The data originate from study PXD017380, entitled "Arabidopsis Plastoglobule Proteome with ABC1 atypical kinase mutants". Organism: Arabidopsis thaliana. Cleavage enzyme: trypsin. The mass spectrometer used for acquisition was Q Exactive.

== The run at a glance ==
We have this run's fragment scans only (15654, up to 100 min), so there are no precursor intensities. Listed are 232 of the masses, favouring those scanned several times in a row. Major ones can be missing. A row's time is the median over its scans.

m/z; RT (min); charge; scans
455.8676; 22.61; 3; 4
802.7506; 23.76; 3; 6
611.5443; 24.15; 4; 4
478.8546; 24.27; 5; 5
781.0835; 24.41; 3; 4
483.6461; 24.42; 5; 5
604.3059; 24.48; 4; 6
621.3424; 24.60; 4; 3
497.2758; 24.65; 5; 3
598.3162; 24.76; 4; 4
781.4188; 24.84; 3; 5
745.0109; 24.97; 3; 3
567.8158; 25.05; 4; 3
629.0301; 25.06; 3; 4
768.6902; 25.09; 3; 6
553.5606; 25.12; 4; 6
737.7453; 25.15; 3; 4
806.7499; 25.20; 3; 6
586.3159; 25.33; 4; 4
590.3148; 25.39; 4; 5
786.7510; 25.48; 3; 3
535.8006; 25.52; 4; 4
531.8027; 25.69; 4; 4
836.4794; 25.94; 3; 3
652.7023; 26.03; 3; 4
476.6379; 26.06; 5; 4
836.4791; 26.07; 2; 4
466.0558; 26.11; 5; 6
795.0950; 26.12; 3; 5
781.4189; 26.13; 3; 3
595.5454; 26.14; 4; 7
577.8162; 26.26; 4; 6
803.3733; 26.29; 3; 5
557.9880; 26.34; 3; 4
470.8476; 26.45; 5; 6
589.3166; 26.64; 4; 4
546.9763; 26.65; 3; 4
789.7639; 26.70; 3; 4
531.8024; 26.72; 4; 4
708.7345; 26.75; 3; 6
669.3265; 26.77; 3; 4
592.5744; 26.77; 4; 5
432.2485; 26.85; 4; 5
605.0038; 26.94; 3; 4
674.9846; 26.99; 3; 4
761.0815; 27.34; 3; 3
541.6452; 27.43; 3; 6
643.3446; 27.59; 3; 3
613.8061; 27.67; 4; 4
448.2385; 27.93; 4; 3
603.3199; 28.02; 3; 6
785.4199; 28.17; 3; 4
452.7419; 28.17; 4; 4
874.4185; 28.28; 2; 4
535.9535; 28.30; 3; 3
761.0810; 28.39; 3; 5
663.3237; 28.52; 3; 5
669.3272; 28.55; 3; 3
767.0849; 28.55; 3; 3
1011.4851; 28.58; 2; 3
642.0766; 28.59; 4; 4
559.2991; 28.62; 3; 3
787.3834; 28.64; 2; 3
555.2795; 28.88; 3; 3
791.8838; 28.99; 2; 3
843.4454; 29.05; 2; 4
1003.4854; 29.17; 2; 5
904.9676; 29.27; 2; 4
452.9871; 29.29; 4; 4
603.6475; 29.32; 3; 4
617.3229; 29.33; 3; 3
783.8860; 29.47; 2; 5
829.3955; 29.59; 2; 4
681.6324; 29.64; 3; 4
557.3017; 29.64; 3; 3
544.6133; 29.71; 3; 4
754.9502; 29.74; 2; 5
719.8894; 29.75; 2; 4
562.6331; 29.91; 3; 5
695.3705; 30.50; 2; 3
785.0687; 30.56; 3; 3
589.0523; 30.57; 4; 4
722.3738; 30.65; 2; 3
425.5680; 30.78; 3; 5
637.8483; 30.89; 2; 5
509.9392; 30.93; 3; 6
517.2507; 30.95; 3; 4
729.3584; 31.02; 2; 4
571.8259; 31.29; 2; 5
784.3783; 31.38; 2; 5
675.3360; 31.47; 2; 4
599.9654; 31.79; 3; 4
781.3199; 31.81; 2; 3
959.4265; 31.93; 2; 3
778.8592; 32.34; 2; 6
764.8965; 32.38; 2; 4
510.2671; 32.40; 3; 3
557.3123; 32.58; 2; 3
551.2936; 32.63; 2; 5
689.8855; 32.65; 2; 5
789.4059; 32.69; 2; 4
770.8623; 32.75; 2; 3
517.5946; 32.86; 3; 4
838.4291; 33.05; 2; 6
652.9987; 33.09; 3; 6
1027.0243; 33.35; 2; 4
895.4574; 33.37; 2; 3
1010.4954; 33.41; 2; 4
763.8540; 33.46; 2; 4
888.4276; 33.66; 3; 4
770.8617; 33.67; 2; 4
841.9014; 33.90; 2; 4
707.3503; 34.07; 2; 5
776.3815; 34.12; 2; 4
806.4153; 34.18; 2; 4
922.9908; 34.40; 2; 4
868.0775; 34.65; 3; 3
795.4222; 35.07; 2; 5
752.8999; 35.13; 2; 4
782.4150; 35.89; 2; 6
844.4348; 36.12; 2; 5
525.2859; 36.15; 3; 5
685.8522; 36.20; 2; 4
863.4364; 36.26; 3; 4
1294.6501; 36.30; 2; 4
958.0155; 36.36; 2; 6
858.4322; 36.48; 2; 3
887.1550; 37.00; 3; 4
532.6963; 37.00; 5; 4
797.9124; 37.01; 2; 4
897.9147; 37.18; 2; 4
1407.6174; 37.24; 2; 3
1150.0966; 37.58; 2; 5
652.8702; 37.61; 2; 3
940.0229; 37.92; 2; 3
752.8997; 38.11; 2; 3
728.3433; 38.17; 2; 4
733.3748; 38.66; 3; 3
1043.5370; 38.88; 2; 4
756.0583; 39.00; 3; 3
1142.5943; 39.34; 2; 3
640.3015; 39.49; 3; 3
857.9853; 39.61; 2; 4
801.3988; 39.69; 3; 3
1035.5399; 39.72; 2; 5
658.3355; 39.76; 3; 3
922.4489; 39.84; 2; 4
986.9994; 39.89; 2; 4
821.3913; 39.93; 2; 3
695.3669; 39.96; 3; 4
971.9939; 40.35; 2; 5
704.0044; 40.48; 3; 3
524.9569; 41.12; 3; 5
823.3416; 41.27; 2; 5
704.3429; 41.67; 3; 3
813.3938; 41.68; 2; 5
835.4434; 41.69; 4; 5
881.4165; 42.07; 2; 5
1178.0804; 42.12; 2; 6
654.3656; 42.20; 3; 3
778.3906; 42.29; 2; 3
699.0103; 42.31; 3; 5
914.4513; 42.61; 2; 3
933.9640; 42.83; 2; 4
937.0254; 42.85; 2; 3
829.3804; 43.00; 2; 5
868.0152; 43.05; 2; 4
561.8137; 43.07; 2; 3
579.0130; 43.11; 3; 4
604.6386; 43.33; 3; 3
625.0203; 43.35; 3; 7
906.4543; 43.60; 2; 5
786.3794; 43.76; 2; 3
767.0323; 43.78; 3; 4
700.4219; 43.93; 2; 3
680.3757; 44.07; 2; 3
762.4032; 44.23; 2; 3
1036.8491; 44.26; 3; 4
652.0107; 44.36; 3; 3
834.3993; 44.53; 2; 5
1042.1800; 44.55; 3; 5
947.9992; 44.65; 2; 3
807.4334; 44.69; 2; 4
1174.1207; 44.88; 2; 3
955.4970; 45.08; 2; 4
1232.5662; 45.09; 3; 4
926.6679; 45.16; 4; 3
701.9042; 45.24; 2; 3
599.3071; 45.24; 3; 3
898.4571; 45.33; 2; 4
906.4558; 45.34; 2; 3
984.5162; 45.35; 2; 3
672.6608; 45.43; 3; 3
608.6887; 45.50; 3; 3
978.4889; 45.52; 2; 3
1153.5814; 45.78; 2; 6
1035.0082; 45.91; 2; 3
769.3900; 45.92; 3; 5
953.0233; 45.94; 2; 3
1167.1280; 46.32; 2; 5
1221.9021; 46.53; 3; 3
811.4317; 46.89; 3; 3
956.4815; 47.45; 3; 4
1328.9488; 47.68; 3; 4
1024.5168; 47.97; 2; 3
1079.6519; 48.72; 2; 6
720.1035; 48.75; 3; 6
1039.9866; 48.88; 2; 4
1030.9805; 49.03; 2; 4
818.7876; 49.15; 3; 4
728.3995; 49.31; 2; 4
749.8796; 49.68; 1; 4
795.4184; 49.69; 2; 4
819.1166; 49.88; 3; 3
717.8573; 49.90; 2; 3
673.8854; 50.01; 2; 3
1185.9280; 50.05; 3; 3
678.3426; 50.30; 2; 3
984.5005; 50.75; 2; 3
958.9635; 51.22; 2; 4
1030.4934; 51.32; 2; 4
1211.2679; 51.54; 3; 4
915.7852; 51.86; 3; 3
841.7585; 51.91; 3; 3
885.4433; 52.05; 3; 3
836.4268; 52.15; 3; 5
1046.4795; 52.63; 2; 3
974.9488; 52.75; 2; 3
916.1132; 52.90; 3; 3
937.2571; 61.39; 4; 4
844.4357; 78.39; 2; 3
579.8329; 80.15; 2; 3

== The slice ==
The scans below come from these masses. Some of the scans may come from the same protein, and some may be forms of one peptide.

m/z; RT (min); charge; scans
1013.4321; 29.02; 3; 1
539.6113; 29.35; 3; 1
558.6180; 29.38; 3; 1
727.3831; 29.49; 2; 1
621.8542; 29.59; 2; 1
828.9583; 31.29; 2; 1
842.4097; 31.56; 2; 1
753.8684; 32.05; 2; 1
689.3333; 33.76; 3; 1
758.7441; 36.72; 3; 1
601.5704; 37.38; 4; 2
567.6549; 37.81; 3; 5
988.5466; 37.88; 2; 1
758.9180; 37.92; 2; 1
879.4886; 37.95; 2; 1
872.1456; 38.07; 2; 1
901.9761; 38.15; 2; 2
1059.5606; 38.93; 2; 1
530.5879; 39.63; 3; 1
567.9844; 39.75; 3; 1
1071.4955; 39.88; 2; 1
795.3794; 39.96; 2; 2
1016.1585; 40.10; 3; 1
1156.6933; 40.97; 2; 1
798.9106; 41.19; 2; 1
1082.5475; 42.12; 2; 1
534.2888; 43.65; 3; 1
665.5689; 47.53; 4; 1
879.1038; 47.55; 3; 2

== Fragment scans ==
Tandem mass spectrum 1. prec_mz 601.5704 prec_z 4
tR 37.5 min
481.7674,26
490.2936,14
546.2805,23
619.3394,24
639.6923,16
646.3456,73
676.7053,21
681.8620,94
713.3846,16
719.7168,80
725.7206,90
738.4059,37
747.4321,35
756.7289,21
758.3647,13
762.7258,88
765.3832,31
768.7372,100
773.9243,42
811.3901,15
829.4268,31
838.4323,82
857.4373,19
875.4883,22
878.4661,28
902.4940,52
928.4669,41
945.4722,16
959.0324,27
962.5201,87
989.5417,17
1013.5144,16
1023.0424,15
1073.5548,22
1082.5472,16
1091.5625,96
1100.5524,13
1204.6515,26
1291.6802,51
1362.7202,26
Peptide call: VEEELKEALASLESQKEETIK - very strong
Protein: AT4g32260/F10M6_100 (PDE334, Q42139)
Assignments: 490.2936 [y4], 619.3394 [y5], 747.4321 [y6], 875.4883 [y7], 962.5201 [y8], 481.7674 [y8^2], 1091.5625 [y9], 546.2805 [y9^2], 1204.6515 [y10], 1291.6802 [y11], 646.3456 [y11^2], 1362.7202 [y12], 681.8620 [y12^2], 738.4059 [y13^2], 773.9243 [y14^2], 902.4940 [y16^2], 959.0324 [y17^2], 639.6923 [y17^3], 725.7206 [y19^3], 768.7372 [y20^3], 857.4373 [b7], 928.4669 [b8], 1073.5548 [y9-H2O]

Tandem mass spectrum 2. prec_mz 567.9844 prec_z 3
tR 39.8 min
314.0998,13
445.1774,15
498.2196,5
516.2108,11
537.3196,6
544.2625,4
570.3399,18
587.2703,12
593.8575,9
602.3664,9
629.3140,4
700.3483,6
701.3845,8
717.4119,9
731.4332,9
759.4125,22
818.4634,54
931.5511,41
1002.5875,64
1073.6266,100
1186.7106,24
Peptide call: ALDSQ(deam)IAALSEDIVKK - strong
Protein: AT4g32260/F10M6_100 (PDE334, Q42139)
Assignments: 731.4332 [y6], 818.4634 [y7], 931.5511 [y8], 1002.5875 [y9], 1073.6266 [y10], 537.3196 [y10^2], 1186.7106 [y11], 593.8575 [y11^2], 759.4125 [y14^2], 629.3140 [b6], 700.3483 [b7], 498.2196 [b5-H2O]

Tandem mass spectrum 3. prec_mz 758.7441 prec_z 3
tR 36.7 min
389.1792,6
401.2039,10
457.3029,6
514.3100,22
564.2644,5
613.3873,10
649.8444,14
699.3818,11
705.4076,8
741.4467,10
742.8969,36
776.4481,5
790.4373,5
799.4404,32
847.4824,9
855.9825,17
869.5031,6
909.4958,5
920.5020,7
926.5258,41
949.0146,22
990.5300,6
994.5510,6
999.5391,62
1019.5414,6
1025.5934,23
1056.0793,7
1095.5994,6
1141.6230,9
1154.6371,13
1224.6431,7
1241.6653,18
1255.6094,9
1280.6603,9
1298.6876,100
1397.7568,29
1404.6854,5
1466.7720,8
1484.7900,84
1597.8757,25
Peptide call: YLTGEIISVGSEVGQQVGPGKR - very strong
Protein: 10 kDa chaperonin 2, chloroplastic (CPN10-2, O80504)
Assignments: 514.3100 [y5], 613.3873 [y6], 741.4467 [y7], 869.5031 [y8], 926.5258 [y9], 1025.5934 [y10], 1154.6371 [y11], 1241.6653 [y12], 1298.6876 [y13], 649.8444 [y13^2], 1397.7568 [y14], 699.3818 [y14^2], 1484.7900 [y15], 742.8969 [y15^2], 1597.8757 [y16], 799.4404 [y16^2], 855.9825 [y17^2], 920.5020 [y18^2], 949.0146 [y19^2], 999.5391 [y20^2], 1056.0793 [y21^2], 564.2644 [b5], 790.4373 [b7], 909.4958 [y9-NH3], 1224.6431 [y12-NH3], 1466.7720 [y15-H2O], 990.5300 [y20-H2O^2], 401.2039 [internal-LTGE]

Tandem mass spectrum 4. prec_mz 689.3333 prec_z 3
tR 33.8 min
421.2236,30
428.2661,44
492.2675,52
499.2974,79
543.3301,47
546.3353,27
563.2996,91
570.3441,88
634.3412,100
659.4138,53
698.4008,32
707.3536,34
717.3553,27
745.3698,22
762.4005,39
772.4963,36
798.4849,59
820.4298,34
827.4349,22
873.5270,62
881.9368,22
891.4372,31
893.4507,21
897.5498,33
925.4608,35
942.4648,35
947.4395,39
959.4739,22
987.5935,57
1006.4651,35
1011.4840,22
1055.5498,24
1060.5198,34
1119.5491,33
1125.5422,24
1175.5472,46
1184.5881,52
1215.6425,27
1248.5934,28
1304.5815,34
Peptide call: DTSTEVK(cam)ELDEQAAAVM(ox)R - moderate
Protein: AT4g32260/F10M6_100 (PDE334, Q42139), if the peptide is right
Assignments: 421.2236 [y3], 492.2675 [y4], 563.2996 [y5], 634.3412 [y6], 762.4005 [y7], 891.4372 [y8], 1006.4651 [y9], 1119.5491 [y10], 1248.5934 [y11], 717.3553 [y12^2], 881.9368 [y15^2], 925.4608 [y16^2], 947.4395 [b8], 1060.5198 [b9], 1175.5472 [b10], 1304.5815 [b11], 428.2661 [y4-CH4SO], 499.2974 [y5-CH4SO], 698.4008 [y7-CH4SO], 745.3698 [y7-NH3], 827.4349 [y8-CH4SO], 942.4648 [y9-CH4SO], 1055.5498 [y10-CH4SO], 1184.5881 [y11-CH4SO], 893.4507 [y16-CH4SO^2]

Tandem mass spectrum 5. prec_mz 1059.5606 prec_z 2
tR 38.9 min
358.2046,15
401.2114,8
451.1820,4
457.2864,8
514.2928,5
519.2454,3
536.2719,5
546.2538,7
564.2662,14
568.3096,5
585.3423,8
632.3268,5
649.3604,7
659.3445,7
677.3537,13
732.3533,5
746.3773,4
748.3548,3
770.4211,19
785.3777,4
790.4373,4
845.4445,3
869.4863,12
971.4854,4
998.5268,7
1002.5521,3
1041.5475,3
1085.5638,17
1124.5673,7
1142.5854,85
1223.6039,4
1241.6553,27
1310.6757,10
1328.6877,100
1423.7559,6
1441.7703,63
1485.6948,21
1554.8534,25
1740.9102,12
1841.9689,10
Relative to scan 3, the neutral mass is about 156.10 Da lighter. Recurring here: that scan's b5 and b7. Shifted by that mass: scan 3's y7 to 585.3423 (y6 here), y9 to 770.4211 (y8 here), y10 to 869.4863 (y9 here), y11 to 998.5268 (y10 here), y12 to 1085.5638 (y11 here).
Peptide call: YLTGEIISVGSEVGQQVGPGK - very strong
Protein: 10 kDa chaperonin 2, chloroplastic (CPN10-2, O80504)
Assignments: 585.3423 [y6], 770.4211 [y8], 869.4863 [y9], 998.5268 [y10], 1085.5638 [y11], 1142.5854 [y12], 1241.6553 [y13], 1328.6877 [y14], 1441.7703 [y15], 1554.8534 [y16], 1740.9102 [y18], 1841.9689 [y19], 564.2662 [b5], 677.3537 [b6], 790.4373 [b7], 568.3096 [y6-NH3], 1124.5673 [y12-H2O], 1310.6757 [y14-H2O], 1423.7559 [y15-H2O], 546.2538 [b5-H2O], 659.3445 [b6-H2O], 536.2719 [a5], 649.3604 [a6]

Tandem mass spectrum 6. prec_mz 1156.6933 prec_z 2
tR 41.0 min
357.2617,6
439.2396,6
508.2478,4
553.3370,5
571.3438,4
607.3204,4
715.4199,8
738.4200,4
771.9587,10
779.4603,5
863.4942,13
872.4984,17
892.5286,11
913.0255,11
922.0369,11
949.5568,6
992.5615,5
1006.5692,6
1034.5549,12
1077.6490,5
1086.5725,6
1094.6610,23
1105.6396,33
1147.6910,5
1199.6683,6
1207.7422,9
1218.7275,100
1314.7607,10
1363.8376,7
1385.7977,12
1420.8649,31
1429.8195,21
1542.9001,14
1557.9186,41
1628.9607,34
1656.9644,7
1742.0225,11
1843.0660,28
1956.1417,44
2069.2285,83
Peptide call: LLSGVTIAHGGVLPNINSVLLPK - very strong
Protein: Probable histone H2A.7 (At5g59870, Q9FJE8)
Assignments: 1094.6610 [y10], 1207.7422 [y11], 1363.8376 [y13], 1420.8649 [y14], 1557.9186 [y15], 779.4603 [y15^2], 1628.9607 [y16], 1742.0225 [y17], 571.3438 [b6], 892.5286 [b9], 949.5568 [b10], 1006.5692 [b11], 1105.6396 [b12], 1218.7275 [b13], 1429.8195 [b15], 715.4199 [b15^2], 1542.9001 [b16], 771.9587 [b16^2], 1656.9644 [b17], 872.4984 [b18^2], 1843.0660 [b19], 922.0369 [b19^2], 1956.1417 [b20], 2069.2285 [b21], 1077.6490 [y10-NH3], 553.3370 [b6-H2O], 863.4942 [b18-H2O^2], 913.0255 [b19-H2O^2], 1147.6910 [prec-H2O^2]

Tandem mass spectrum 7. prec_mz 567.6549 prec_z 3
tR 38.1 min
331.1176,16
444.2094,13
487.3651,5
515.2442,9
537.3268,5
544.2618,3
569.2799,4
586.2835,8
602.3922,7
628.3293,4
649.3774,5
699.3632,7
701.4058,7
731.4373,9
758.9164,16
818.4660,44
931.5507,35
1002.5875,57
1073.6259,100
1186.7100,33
Compared with scan 2, the neutral mass is about 0.99 Da lighter. Recurring here: that scan's y6, y7, y8, y9, y10 and y11. Shifted by that mass, divided by the ion's charge: scan 2's b6 to 628.3293, b7 to 699.3632, y14^2 to 758.9164.
Peptide call: ALDSQIAALSEDIVKK - very strong
Protein: AT4g32260/F10M6_100 (PDE334, Q42139)
Assignments: 487.3651 [y4], 602.3922 [y5], 731.4373 [y6], 818.4660 [y7], 931.5507 [y8], 1002.5875 [y9], 1073.6259 [y10], 1186.7100 [y11], 701.4058 [y13^2], 758.9164 [y14^2], 515.2442 [b5], 628.3293 [b6], 699.3632 [b7], 649.3774 [y12-NH3^2], 444.2094 [internal-LDSQ]

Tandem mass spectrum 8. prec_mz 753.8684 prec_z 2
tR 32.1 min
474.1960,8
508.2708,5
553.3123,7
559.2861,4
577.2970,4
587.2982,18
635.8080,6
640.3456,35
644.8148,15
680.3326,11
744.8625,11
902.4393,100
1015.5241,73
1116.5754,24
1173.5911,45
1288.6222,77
Peptide call: FADGTLFDSSYKR - very strong
Protein: Photosynthetic NDH subunit of lumenal location 4, chloroplastic (PNSL4, Q9SCY3)
Assignments: 553.3123 [y4], 640.3456 [y5], 902.4393 [y7], 1015.5241 [y8], 508.2708 [y8^2], 1116.5754 [y9], 1173.5911 [y10], 587.2982 [y10^2], 1288.6222 [y11], 644.8148 [y11^2], 680.3326 [y12^2], 635.8080 [y11-H2O^2], 474.1960 [b5-H2O], 744.8625 [prec-H2O^2]

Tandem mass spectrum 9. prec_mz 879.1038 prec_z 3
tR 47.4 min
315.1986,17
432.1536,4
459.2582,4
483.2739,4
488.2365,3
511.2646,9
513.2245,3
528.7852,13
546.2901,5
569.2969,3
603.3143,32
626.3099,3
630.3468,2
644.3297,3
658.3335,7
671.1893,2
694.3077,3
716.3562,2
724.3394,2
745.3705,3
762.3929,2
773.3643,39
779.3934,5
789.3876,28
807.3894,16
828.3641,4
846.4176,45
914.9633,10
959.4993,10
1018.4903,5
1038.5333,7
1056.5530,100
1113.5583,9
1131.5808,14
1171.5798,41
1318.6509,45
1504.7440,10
Peptide call: LTGTDVGYPGGLWFDPLGWGSGSPAK - very strong
Protein: Photosystem I chlorophyll a/b-binding protein 2, chloroplastic (LHCA2, Q9SYW8)
Assignments: 315.1986 [y3], 459.2582 [y5], 546.2901 [y6], 603.3143 [y7], 789.3876 [y8], 846.4176 [y9], 959.4993 [y10], 1056.5530 [y11], 528.7852 [y11^2], 1171.5798 [y12], 1318.6509 [y13], 1504.7440 [y14], 914.9633 [y18^2], 488.2365 [b5], 644.3297 [b7], 807.3894 [b8], 1018.4903 [b11], 1131.5808 [b12], 1038.5333 [y11-H2O], 569.2969 [b6-H2O], 626.3099 [b7-H2O], 1113.5583 [b12-H2O], 779.3934 [a8]

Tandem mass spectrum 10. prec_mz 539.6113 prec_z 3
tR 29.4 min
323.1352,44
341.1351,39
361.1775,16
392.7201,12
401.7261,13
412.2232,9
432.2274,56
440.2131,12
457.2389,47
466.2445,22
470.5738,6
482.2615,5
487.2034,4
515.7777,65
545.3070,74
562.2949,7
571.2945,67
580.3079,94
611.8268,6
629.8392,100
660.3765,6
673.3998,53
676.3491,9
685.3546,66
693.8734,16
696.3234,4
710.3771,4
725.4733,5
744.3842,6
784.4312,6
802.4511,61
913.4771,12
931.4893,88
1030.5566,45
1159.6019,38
Peptide call: ETQVEVEEKLAEGR - very strong
Protein: AT4g32260/F10M6_100 (PDE334, Q42139)
Assignments: 361.1775 [y3], 432.2274 [y4], 545.3070 [y5], 673.3998 [y6], 802.4511 [y7], 401.7261 [y7^2], 931.4893 [y8], 466.2445 [y8^2], 1030.5566 [y9], 515.7777 [y9^2], 1159.6019 [y10], 580.3079 [y10^2], 629.8392 [y11^2], 693.8734 [y12^2], 744.3842 [y13^2], 784.4312 [y7-H2O], 392.7201 [y7-H2O^2], 913.4771 [y8-H2O], 457.2389 [y8-H2O^2], 571.2945 [y10-H2O^2], 685.3546 [y12-NH3^2], 440.2131 [b4-H2O], 487.2034 [internal-EVEE]

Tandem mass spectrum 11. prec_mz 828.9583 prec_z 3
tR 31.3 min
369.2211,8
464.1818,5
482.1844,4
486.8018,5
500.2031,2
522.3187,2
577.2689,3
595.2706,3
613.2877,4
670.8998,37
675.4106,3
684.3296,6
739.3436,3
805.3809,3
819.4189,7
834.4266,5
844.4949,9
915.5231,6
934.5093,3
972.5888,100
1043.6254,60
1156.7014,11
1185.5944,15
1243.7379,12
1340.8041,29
Peptide call: unknown

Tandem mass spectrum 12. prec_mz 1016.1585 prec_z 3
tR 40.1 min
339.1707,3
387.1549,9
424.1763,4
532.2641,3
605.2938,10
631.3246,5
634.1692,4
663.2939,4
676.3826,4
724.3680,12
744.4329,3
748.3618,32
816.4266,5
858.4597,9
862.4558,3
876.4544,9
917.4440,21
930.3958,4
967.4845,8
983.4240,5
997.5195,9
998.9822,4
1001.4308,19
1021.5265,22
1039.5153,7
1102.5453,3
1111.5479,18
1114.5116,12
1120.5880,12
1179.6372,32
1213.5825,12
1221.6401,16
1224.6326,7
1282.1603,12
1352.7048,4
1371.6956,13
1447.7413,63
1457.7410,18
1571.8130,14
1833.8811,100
Peptide call: unknown

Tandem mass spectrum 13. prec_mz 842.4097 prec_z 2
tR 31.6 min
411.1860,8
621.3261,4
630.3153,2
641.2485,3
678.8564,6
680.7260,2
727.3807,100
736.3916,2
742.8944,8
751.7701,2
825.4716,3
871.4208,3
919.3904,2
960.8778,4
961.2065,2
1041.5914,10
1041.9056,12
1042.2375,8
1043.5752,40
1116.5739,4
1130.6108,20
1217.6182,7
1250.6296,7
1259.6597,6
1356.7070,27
Peptide call: DDPPESPLPSSSSALGK - strong
Protein: Protein RESISTANCE TO PHYTOPHTHORA 1, chloroplastic (RPH1, Q9ZU82)
Assignments: 736.3916 [y8], 1043.5752 [y11], 1130.6108 [y12], 1259.6597 [y13], 630.3153 [y13^2], 1356.7070 [y14], 678.8564 [y14^2], 727.3807 [y15^2], 641.2485 [b6], 621.3261 [y13-H2O^2], 411.1860 [internal-PPES]

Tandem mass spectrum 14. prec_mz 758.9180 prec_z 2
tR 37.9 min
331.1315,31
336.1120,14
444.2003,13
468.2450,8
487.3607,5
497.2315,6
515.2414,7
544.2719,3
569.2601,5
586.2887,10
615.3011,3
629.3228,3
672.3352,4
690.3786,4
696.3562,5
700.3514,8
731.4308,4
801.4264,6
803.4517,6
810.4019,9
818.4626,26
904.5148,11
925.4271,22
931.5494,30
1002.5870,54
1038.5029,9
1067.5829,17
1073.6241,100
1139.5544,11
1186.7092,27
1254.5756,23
Against scan 7, this peptide measures about 184.12 Da lighter. The peaks in common include scan 7's y4, y6, y7, y8, y9, y10 and y11. Shifted by that mass: that scan's b7 to 515.2414 (b5 here).
Peptide call: DSQIAALSEDIVKK - very strong
Protein: AT4g32260/F10M6_100 (PDE334, Q42139)
Assignments: 487.3607 [y4], 731.4308 [y6], 818.4626 [y7], 931.5494 [y8], 1002.5870 [y9], 1073.6241 [y10], 1186.7092 [y11], 515.2414 [b5], 586.2887 [b6], 497.2315 [b5-H2O], 569.2601 [b6-NH3]

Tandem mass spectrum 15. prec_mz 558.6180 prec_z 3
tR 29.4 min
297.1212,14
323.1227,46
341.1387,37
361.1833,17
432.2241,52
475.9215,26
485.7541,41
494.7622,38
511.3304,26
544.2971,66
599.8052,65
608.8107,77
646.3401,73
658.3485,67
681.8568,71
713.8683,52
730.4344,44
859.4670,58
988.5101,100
Relative to scan 10, this peptide measures about 57.02 Da heavier. Shared peaks include that scan's y3 and y4. Moved by the same mass, divided by the ion's charge: that scan's y6 to 730.4344, y7 to 859.4670, y8 to 988.5101, y8^2 to 494.7622, y9^2 to 544.2971.
Peptide call: ETQVEVEEK(cam)LAEGR - moderate
Protein: AT4g32260/F10M6_100 (PDE334, Q42139), if the peptide is right
Assignments: 361.1833 [y3], 432.2241 [y4], 730.4344 [y6], 859.4670 [y7], 988.5101 [y8], 494.7622 [y8^2], 544.2971 [y9^2], 608.8107 [y10^2], 658.3485 [y11^2], 485.7541 [y8-H2O^2], 599.8052 [y10-H2O^2], 713.8683 [y12-NH3^2]

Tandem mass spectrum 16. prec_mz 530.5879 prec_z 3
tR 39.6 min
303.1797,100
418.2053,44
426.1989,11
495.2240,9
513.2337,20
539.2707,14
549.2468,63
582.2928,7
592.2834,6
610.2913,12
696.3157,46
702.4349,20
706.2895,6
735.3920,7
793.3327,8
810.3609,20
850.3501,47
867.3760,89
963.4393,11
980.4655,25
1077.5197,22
Peptide call: VYYSPLGNFMDQR - very strong
Protein: AT4g32260/F10M6_100 (PDE334, Q42139)
Assignments: 303.1797 [y2], 418.2053 [y3], 549.2468 [y4], 696.3157 [y5], 810.3609 [y6], 867.3760 [y7], 980.4655 [y8], 1077.5197 [y9], 539.2707 [y9^2], 426.1989 [b3], 513.2337 [b4], 610.2913 [b5], 793.3327 [y6-NH3], 850.3501 [y7-NH3], 963.4393 [y8-NH3], 495.2240 [b4-H2O], 592.2834 [b5-H2O], 582.2928 [a5]

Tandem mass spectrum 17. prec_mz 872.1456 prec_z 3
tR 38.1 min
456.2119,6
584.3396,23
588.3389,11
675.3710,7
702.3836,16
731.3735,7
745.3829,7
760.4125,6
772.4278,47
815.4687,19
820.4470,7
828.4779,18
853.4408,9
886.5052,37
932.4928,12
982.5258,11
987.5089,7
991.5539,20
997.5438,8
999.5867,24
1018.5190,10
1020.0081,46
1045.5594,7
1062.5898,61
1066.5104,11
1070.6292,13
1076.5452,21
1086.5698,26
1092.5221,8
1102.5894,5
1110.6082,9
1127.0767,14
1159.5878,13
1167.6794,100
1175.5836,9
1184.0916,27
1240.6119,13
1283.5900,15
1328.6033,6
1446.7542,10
Peptide call: no confident match

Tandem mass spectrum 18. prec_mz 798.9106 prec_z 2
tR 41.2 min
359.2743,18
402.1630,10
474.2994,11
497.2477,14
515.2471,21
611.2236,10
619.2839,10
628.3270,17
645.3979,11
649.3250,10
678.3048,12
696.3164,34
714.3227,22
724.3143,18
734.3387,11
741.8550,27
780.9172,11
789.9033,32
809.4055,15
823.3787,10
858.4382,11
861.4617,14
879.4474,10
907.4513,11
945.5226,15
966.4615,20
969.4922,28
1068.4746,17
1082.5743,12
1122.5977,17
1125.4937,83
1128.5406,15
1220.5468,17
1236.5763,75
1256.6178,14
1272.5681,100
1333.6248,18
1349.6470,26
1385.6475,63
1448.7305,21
Peptide call: ALDSQIAALSEDIVK with an aluminium ion in place of three protons (+23.958 Da); the site is not settled - weak
Protein: AT4g32260/F10M6_100 (PDE334, Q42139), if the peptide is right
Assignments: 474.2994 [y4], 714.3227 [y6], 969.4922 [y9], 1082.5743 [y10], 649.3250 [y12^2], 515.2471 [b5], 628.3270 [b6], 696.3164 [y6-H2O], 809.4055 [y7-H2O], 1220.5468 [b12-H2O], 1333.6248 [b13-H2O], 789.9033 [prec-H2O^2]

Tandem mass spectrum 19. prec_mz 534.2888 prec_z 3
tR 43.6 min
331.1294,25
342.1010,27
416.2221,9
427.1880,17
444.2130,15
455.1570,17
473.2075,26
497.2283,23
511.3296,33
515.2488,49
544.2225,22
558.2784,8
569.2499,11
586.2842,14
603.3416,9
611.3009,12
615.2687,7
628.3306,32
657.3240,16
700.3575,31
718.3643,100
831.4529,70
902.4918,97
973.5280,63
Peptide call: ALDSQIAALS(fo)EDIVK - weak
Protein: AT4g32260/F10M6_100 (PDE334, Q42139), if the peptide is right
Assignments: 603.3416 [y5], 718.3643 [y6], 831.4529 [y7], 416.2221 [y7^2], 902.4918 [y8], 973.5280 [y9], 515.2488 [b5], 628.3306 [b6], 700.3575 [y6-H2O], 497.2283 [b5-H2O], 611.3009 [b6-NH3], 331.1294 [internal-DSQ], 444.2130 [internal-LDSQ]

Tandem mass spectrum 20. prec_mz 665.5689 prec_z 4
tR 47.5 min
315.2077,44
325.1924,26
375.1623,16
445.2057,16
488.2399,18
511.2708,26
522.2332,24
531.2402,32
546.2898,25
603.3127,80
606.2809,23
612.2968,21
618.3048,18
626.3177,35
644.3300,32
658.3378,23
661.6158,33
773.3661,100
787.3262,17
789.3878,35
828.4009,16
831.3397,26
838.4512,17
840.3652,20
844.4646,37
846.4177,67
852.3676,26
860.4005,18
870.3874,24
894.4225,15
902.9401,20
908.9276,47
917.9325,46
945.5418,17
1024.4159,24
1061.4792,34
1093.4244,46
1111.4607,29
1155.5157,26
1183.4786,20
Peptide call: no peptide assigned

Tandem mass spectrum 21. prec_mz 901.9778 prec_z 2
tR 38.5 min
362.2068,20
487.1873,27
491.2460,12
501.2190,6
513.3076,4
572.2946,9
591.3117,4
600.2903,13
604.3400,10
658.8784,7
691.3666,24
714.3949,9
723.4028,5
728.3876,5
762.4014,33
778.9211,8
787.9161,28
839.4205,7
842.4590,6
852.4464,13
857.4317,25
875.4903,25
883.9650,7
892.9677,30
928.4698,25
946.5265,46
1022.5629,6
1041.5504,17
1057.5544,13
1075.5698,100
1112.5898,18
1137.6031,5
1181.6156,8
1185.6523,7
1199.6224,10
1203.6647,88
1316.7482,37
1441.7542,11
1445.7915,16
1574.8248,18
Against scan 1, this peptide measures about 600.31 Da lighter. The peaks in common include scan 1's b7 and b8. Shifted by that mass: that scan's y8 to 362.2068 (y3 here), y9 to 491.2460 (y4 here), y10 to 604.3400 (y5 here), y11 to 691.3666 (y6 here), y12 to 762.4014 (y7 here).
Peptide call: VEEELKEALASLESQK - very strong
Protein: AT4g32260/F10M6_100 (PDE334, Q42139)
Assignments: 362.2068 [y3], 491.2460 [y4], 604.3400 [y5], 691.3666 [y6], 762.4014 [y7], 875.4903 [y8], 946.5265 [y9], 1075.5698 [y10], 1203.6647 [y11], 1316.7482 [y12], 658.8784 [y12^2], 1445.7915 [y13], 723.4028 [y13^2], 1574.8248 [y14], 787.9161 [y14^2], 852.4464 [y15^2], 600.2903 [b5], 728.3876 [b6], 857.4317 [b7], 928.4698 [b8], 1041.5504 [b9], 1112.5898 [b10], 1199.6224 [b11], 1441.7542 [b13], 1057.5544 [y10-H2O], 1185.6523 [y11-H2O], 714.3949 [y13-H2O^2], 778.9211 [y14-H2O^2], 839.4205 [b7-H2O], 1181.6156 [b11-H2O], 591.3117 [b11-H2O^2], 572.2946 [a5], 892.9677 [prec-H2O^2], 501.2190 [internal-EEEL]

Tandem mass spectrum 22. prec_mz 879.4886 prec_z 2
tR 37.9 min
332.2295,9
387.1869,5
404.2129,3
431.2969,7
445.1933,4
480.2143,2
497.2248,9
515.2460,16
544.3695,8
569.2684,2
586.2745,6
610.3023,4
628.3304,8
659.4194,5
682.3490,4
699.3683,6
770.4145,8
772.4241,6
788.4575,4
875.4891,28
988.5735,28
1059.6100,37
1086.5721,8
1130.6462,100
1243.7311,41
Relative to scan 7, this peptide measures about 57.02 Da heavier. The peaks in common include that scan's b5, b6 and b7. Shifted by that mass: that scan's y5 to 659.4194, y6 to 788.4575, y7 to 875.4891, y8 to 988.5735, y9 to 1059.6100.
Peptide call: ALDSQIAALSEDIVK(cam)K - moderate; else ALDSQIAALSEDIVKK(cam) - very weak
The peaks do not settle the modification site.
Protein: AT4g32260/F10M6_100 (PDE334, Q42139), if the peptide is right
Assignments (first sequence): 332.2295 [y2], 431.2969 [y3], 659.4194 [y5], 788.4575 [y6], 875.4891 [y7], 988.5735 [y8], 1059.6100 [y9], 1130.6462 [y10], 1243.7311 [y11], 387.1869 [b4], 515.2460 [b5], 628.3304 [b6], 699.3683 [b7], 770.4145 [b8], 682.3490 [b7-NH3], 445.1933 [internal-LSED]

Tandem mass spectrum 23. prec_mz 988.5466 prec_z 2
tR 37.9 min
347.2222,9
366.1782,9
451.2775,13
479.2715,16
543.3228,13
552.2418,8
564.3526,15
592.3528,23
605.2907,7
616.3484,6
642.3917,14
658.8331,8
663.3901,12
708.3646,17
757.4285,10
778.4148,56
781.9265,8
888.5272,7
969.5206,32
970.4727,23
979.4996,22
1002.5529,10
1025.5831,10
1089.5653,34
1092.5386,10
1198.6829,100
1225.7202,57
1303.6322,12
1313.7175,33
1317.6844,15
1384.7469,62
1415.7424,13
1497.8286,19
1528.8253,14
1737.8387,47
Peptide call: no reliable match

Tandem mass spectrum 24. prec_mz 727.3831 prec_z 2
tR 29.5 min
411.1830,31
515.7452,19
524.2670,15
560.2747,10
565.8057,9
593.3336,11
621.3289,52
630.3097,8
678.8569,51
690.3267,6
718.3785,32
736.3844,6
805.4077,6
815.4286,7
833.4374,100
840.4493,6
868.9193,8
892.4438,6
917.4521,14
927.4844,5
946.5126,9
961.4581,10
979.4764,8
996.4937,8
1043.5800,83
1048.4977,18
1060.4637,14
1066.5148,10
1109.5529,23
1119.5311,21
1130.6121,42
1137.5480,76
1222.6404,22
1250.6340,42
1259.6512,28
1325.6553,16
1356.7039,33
Compared with scan 13, the neutral mass is about 230.05 Da lighter. The peaks in common include scan 13's y8, y11, y12, y13, y14 and y14^2.
Peptide call: PPESPLPSSSSALGK - very strong
Protein: Protein RESISTANCE TO PHYTOPHTHORA 1, chloroplastic (RPH1, Q9ZU82)
Assignments: 736.3844 [y8], 833.4374 [y9], 946.5126 [y10], 1043.5800 [y11], 1130.6121 [y12], 565.8057 [y12^2], 1259.6512 [y13], 1356.7039 [y14], 678.8569 [y14^2], 411.1830 [b4], 621.3289 [b6], 718.3785 [b7], 805.4077 [b8], 892.4438 [b9], 979.4764 [b10], 1066.5148 [b11], 1137.5480 [b12], 1250.6340 [b13], 815.4286 [y9-H2O], 961.4581 [b10-H2O], 1048.4977 [b11-H2O], 1119.5311 [b12-H2O], 593.3336 [a6], 1109.5529 [a12], 1222.6404 [a13]

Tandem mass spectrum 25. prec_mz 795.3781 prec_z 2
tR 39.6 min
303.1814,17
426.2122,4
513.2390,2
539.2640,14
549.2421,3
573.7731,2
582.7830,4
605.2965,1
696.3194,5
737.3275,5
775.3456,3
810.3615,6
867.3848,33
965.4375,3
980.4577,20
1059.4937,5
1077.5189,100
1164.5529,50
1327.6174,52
The same neutral mass as scan 16, at another charge and at about the same time. The peaks in common include that scan's y2, y4, y5, y6, y7, y8, y9 and y9^2.
Peptide call: VYYSPLGNFMDQR - very strong
Protein: AT4g32260/F10M6_100 (PDE334, Q42139)
Assignments: 303.1814 [y2], 549.2421 [y4], 696.3194 [y5], 810.3615 [y6], 867.3848 [y7], 980.4577 [y8], 1077.5189 [y9], 539.2640 [y9^2], 1164.5529 [y10], 582.7830 [y10^2], 1327.6174 [y11], 426.2122 [b3], 513.2390 [b4], 573.7731 [y10-H2O^2], 737.3275 [y12-NH3^2]

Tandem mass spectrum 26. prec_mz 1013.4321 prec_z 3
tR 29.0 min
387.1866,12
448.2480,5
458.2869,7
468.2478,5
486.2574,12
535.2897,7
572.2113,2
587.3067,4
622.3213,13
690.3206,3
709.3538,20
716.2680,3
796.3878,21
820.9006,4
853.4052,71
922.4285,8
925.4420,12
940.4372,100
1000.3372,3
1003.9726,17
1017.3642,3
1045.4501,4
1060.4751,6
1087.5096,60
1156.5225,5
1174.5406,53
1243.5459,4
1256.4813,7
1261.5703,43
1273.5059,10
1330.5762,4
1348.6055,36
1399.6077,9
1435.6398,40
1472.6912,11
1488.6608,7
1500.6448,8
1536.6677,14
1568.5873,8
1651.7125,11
Peptide call: SEIGVTDDNNNNNDTSSSSFSGSSSSSSVR - very strong
Protein: hypothetical protein (At2g42975, A0A178VND4)
Assignments: 448.2480 [y4], 535.2897 [y5], 622.3213 [y6], 709.3538 [y7], 796.3878 [y8], 853.4052 [y9], 940.4372 [y10], 1087.5096 [y11], 1174.5406 [y12], 1261.5703 [y13], 1348.6055 [y14], 1435.6398 [y15], 1536.6677 [y16], 1651.7125 [y17], 387.1866 [b4], 486.2574 [b5], 587.3067 [b6], 1045.4501 [b10], 922.4285 [y10-H2O], 1156.5225 [y12-H2O], 1243.5459 [y13-H2O], 1330.5762 [y14-H2O], 468.2478 [b5-H2O]

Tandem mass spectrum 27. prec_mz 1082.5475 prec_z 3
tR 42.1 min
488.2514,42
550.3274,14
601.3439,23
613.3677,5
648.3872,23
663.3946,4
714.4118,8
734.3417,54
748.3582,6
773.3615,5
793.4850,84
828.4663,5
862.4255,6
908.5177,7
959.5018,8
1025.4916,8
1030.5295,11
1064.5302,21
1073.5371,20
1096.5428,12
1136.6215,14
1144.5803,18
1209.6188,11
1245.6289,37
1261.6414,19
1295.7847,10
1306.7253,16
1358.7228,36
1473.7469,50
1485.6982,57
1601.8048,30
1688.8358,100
Peptide call: not identified
Seems to contain ions of: QAYLSQDLTNAMNILPESR, 2+, precursor 1082.55. Ions: 714.4118 [y6], 959.5018 [y8], 1030.5295 [y9], 1144.5803 [y10], 1245.6289 [y11], 1601.8048 [y14], 1688.8358 [y15]

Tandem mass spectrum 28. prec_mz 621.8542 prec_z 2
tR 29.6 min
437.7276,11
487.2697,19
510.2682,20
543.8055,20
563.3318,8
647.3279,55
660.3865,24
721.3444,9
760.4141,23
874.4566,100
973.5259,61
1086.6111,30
Peptide call: GVLVNIHYTAR - very strong
Protein: Photosynthetic NDH subunit of lumenal location 4, chloroplastic (PNSL4, Q9SCY3)
Assignments: 510.2682 [y4], 647.3279 [y5], 760.4141 [y6], 874.4566 [y7], 437.7276 [y7^2], 973.5259 [y8], 487.2697 [y8^2], 1086.6111 [y9], 543.8055 [y9^2]

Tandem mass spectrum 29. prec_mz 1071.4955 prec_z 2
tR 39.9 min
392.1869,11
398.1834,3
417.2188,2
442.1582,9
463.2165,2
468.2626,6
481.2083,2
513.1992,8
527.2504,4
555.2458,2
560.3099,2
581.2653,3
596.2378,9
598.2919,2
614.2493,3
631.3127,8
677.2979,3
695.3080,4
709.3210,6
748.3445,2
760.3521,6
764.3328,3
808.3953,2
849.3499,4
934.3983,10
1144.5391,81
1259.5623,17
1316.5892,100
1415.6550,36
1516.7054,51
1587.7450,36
Peptide call: IDYYATVGDPLC(pam)EYSYAK - strong
Protein: Photosynthetic NDH subunit of lumenal location 4, chloroplastic (PNSL4, Q9SCY3)
Assignments: 631.3127 [y5], 760.3521 [y6], 934.3983 [y7], 1144.5391 [y9], 1259.5623 [y10], 1316.5892 [y11], 1415.6550 [y12], 1516.7054 [y13], 1587.7450 [y14], 392.1869 [b3], 555.2458 [b4], 709.3210 [b6-H2O], 808.3953 [b7-H2O], 527.2504 [a4], 513.1992 [internal-DYYA], 677.2979 [internal-PLC(pam)EY], 764.3328 [internal-PLC(pam)EYS]

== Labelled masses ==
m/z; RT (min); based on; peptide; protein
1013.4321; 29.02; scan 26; SEIGVTDDNNNNNDTSSSSFSGSSSSSSVR; hypothetical protein (A0A178VND4)
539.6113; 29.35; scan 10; ETQVEVEEKLAEGR; PDE334
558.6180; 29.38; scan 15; ETQVEVEEK(cam)LAEGR (uncertain); PDE334, if the peptide is right
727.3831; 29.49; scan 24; PPESPLPSSSSALGK; RPH1
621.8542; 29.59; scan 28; GVLVNIHYTAR; PNSL4
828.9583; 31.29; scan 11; unknown; -
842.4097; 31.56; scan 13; DDPPESPLPSSSSALGK; RPH1
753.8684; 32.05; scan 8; FADGTLFDSSYKR; PNSL4
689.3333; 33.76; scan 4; DTSTEVK(cam)ELDEQAAAVM(ox)R (uncertain); PDE334, if the peptide is right
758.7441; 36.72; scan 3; YLTGEIISVGSEVGQQVGPGKR; CPN10-2
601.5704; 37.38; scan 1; VEEELKEALASLESQKEETIK; PDE334
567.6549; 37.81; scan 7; ALDSQIAALSEDIVKK; PDE334
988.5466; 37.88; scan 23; unknown; -
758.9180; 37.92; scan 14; DSQIAALSEDIVKK; PDE334
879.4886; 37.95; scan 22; ALDSQIAALSEDIVK(cam)K (uncertain); PDE334, if the peptide is right
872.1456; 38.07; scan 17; unknown; -
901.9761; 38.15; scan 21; VEEELKEALASLESQK; PDE334
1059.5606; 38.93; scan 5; YLTGEIISVGSEVGQQVGPGK; CPN10-2
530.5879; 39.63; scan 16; VYYSPLGNFMDQR; PDE334
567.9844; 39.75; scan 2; ALDSQ(deam)IAALSEDIVKK; PDE334
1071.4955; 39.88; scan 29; IDYYATVGDPLC(pam)EYSYAK; PNSL4
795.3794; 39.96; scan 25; VYYSPLGNFMDQR; PDE334
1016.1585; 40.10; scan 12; unknown; -
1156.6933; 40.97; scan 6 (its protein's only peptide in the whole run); LLSGVTIAHGGVLPNINSVLLPK; At5g59870 (rests on one peptide)
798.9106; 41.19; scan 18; ALDSQIAALSEDIVK plus an aluminium ion in place of three protons (+23.958 Da), site not determined (only a guess); PDE334, if the peptide is right
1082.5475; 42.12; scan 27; unknown; -
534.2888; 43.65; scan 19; ALDSQIAALS(fo)EDIVK (only a guess); PDE334, if the peptide is right
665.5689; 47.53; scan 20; unknown; -
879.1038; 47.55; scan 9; LTGTDVGYPGGLWFDPLGWGSGSPAK; LHCA2

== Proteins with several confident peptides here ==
- Scans 1, 2, 7, 10, 14, 16, 21 and 25: 6 peptides of AT4g32260/F10M6_100 (PDE334, Q42139). These scans cover residues 105-117, 163-176 and 179-215 of its 219 residues. Scans 4, 15, 18, 19 and 22 may belong here too.
- Scans 3 and 5: 2 peptides of 10 kDa chaperonin 2, chloroplastic (CPN10-2, O80504). These scans cover residues 86-107 of its 139 residues.
- Scans 8, 28 and 29: 3 peptides of Photosynthetic NDH subunit of lumenal location 4, chloroplastic (PNSL4, Q9SCY3). These scans cover residues 76-93 and 112-135 of its 217 residues.
- Scans 13 and 24: 2 peptides of Protein RESISTANCE TO PHYTOPHTHORA 1, chloroplastic (RPH1, Q9ZU82). These scans cover residues 42-58 of its 197 residues.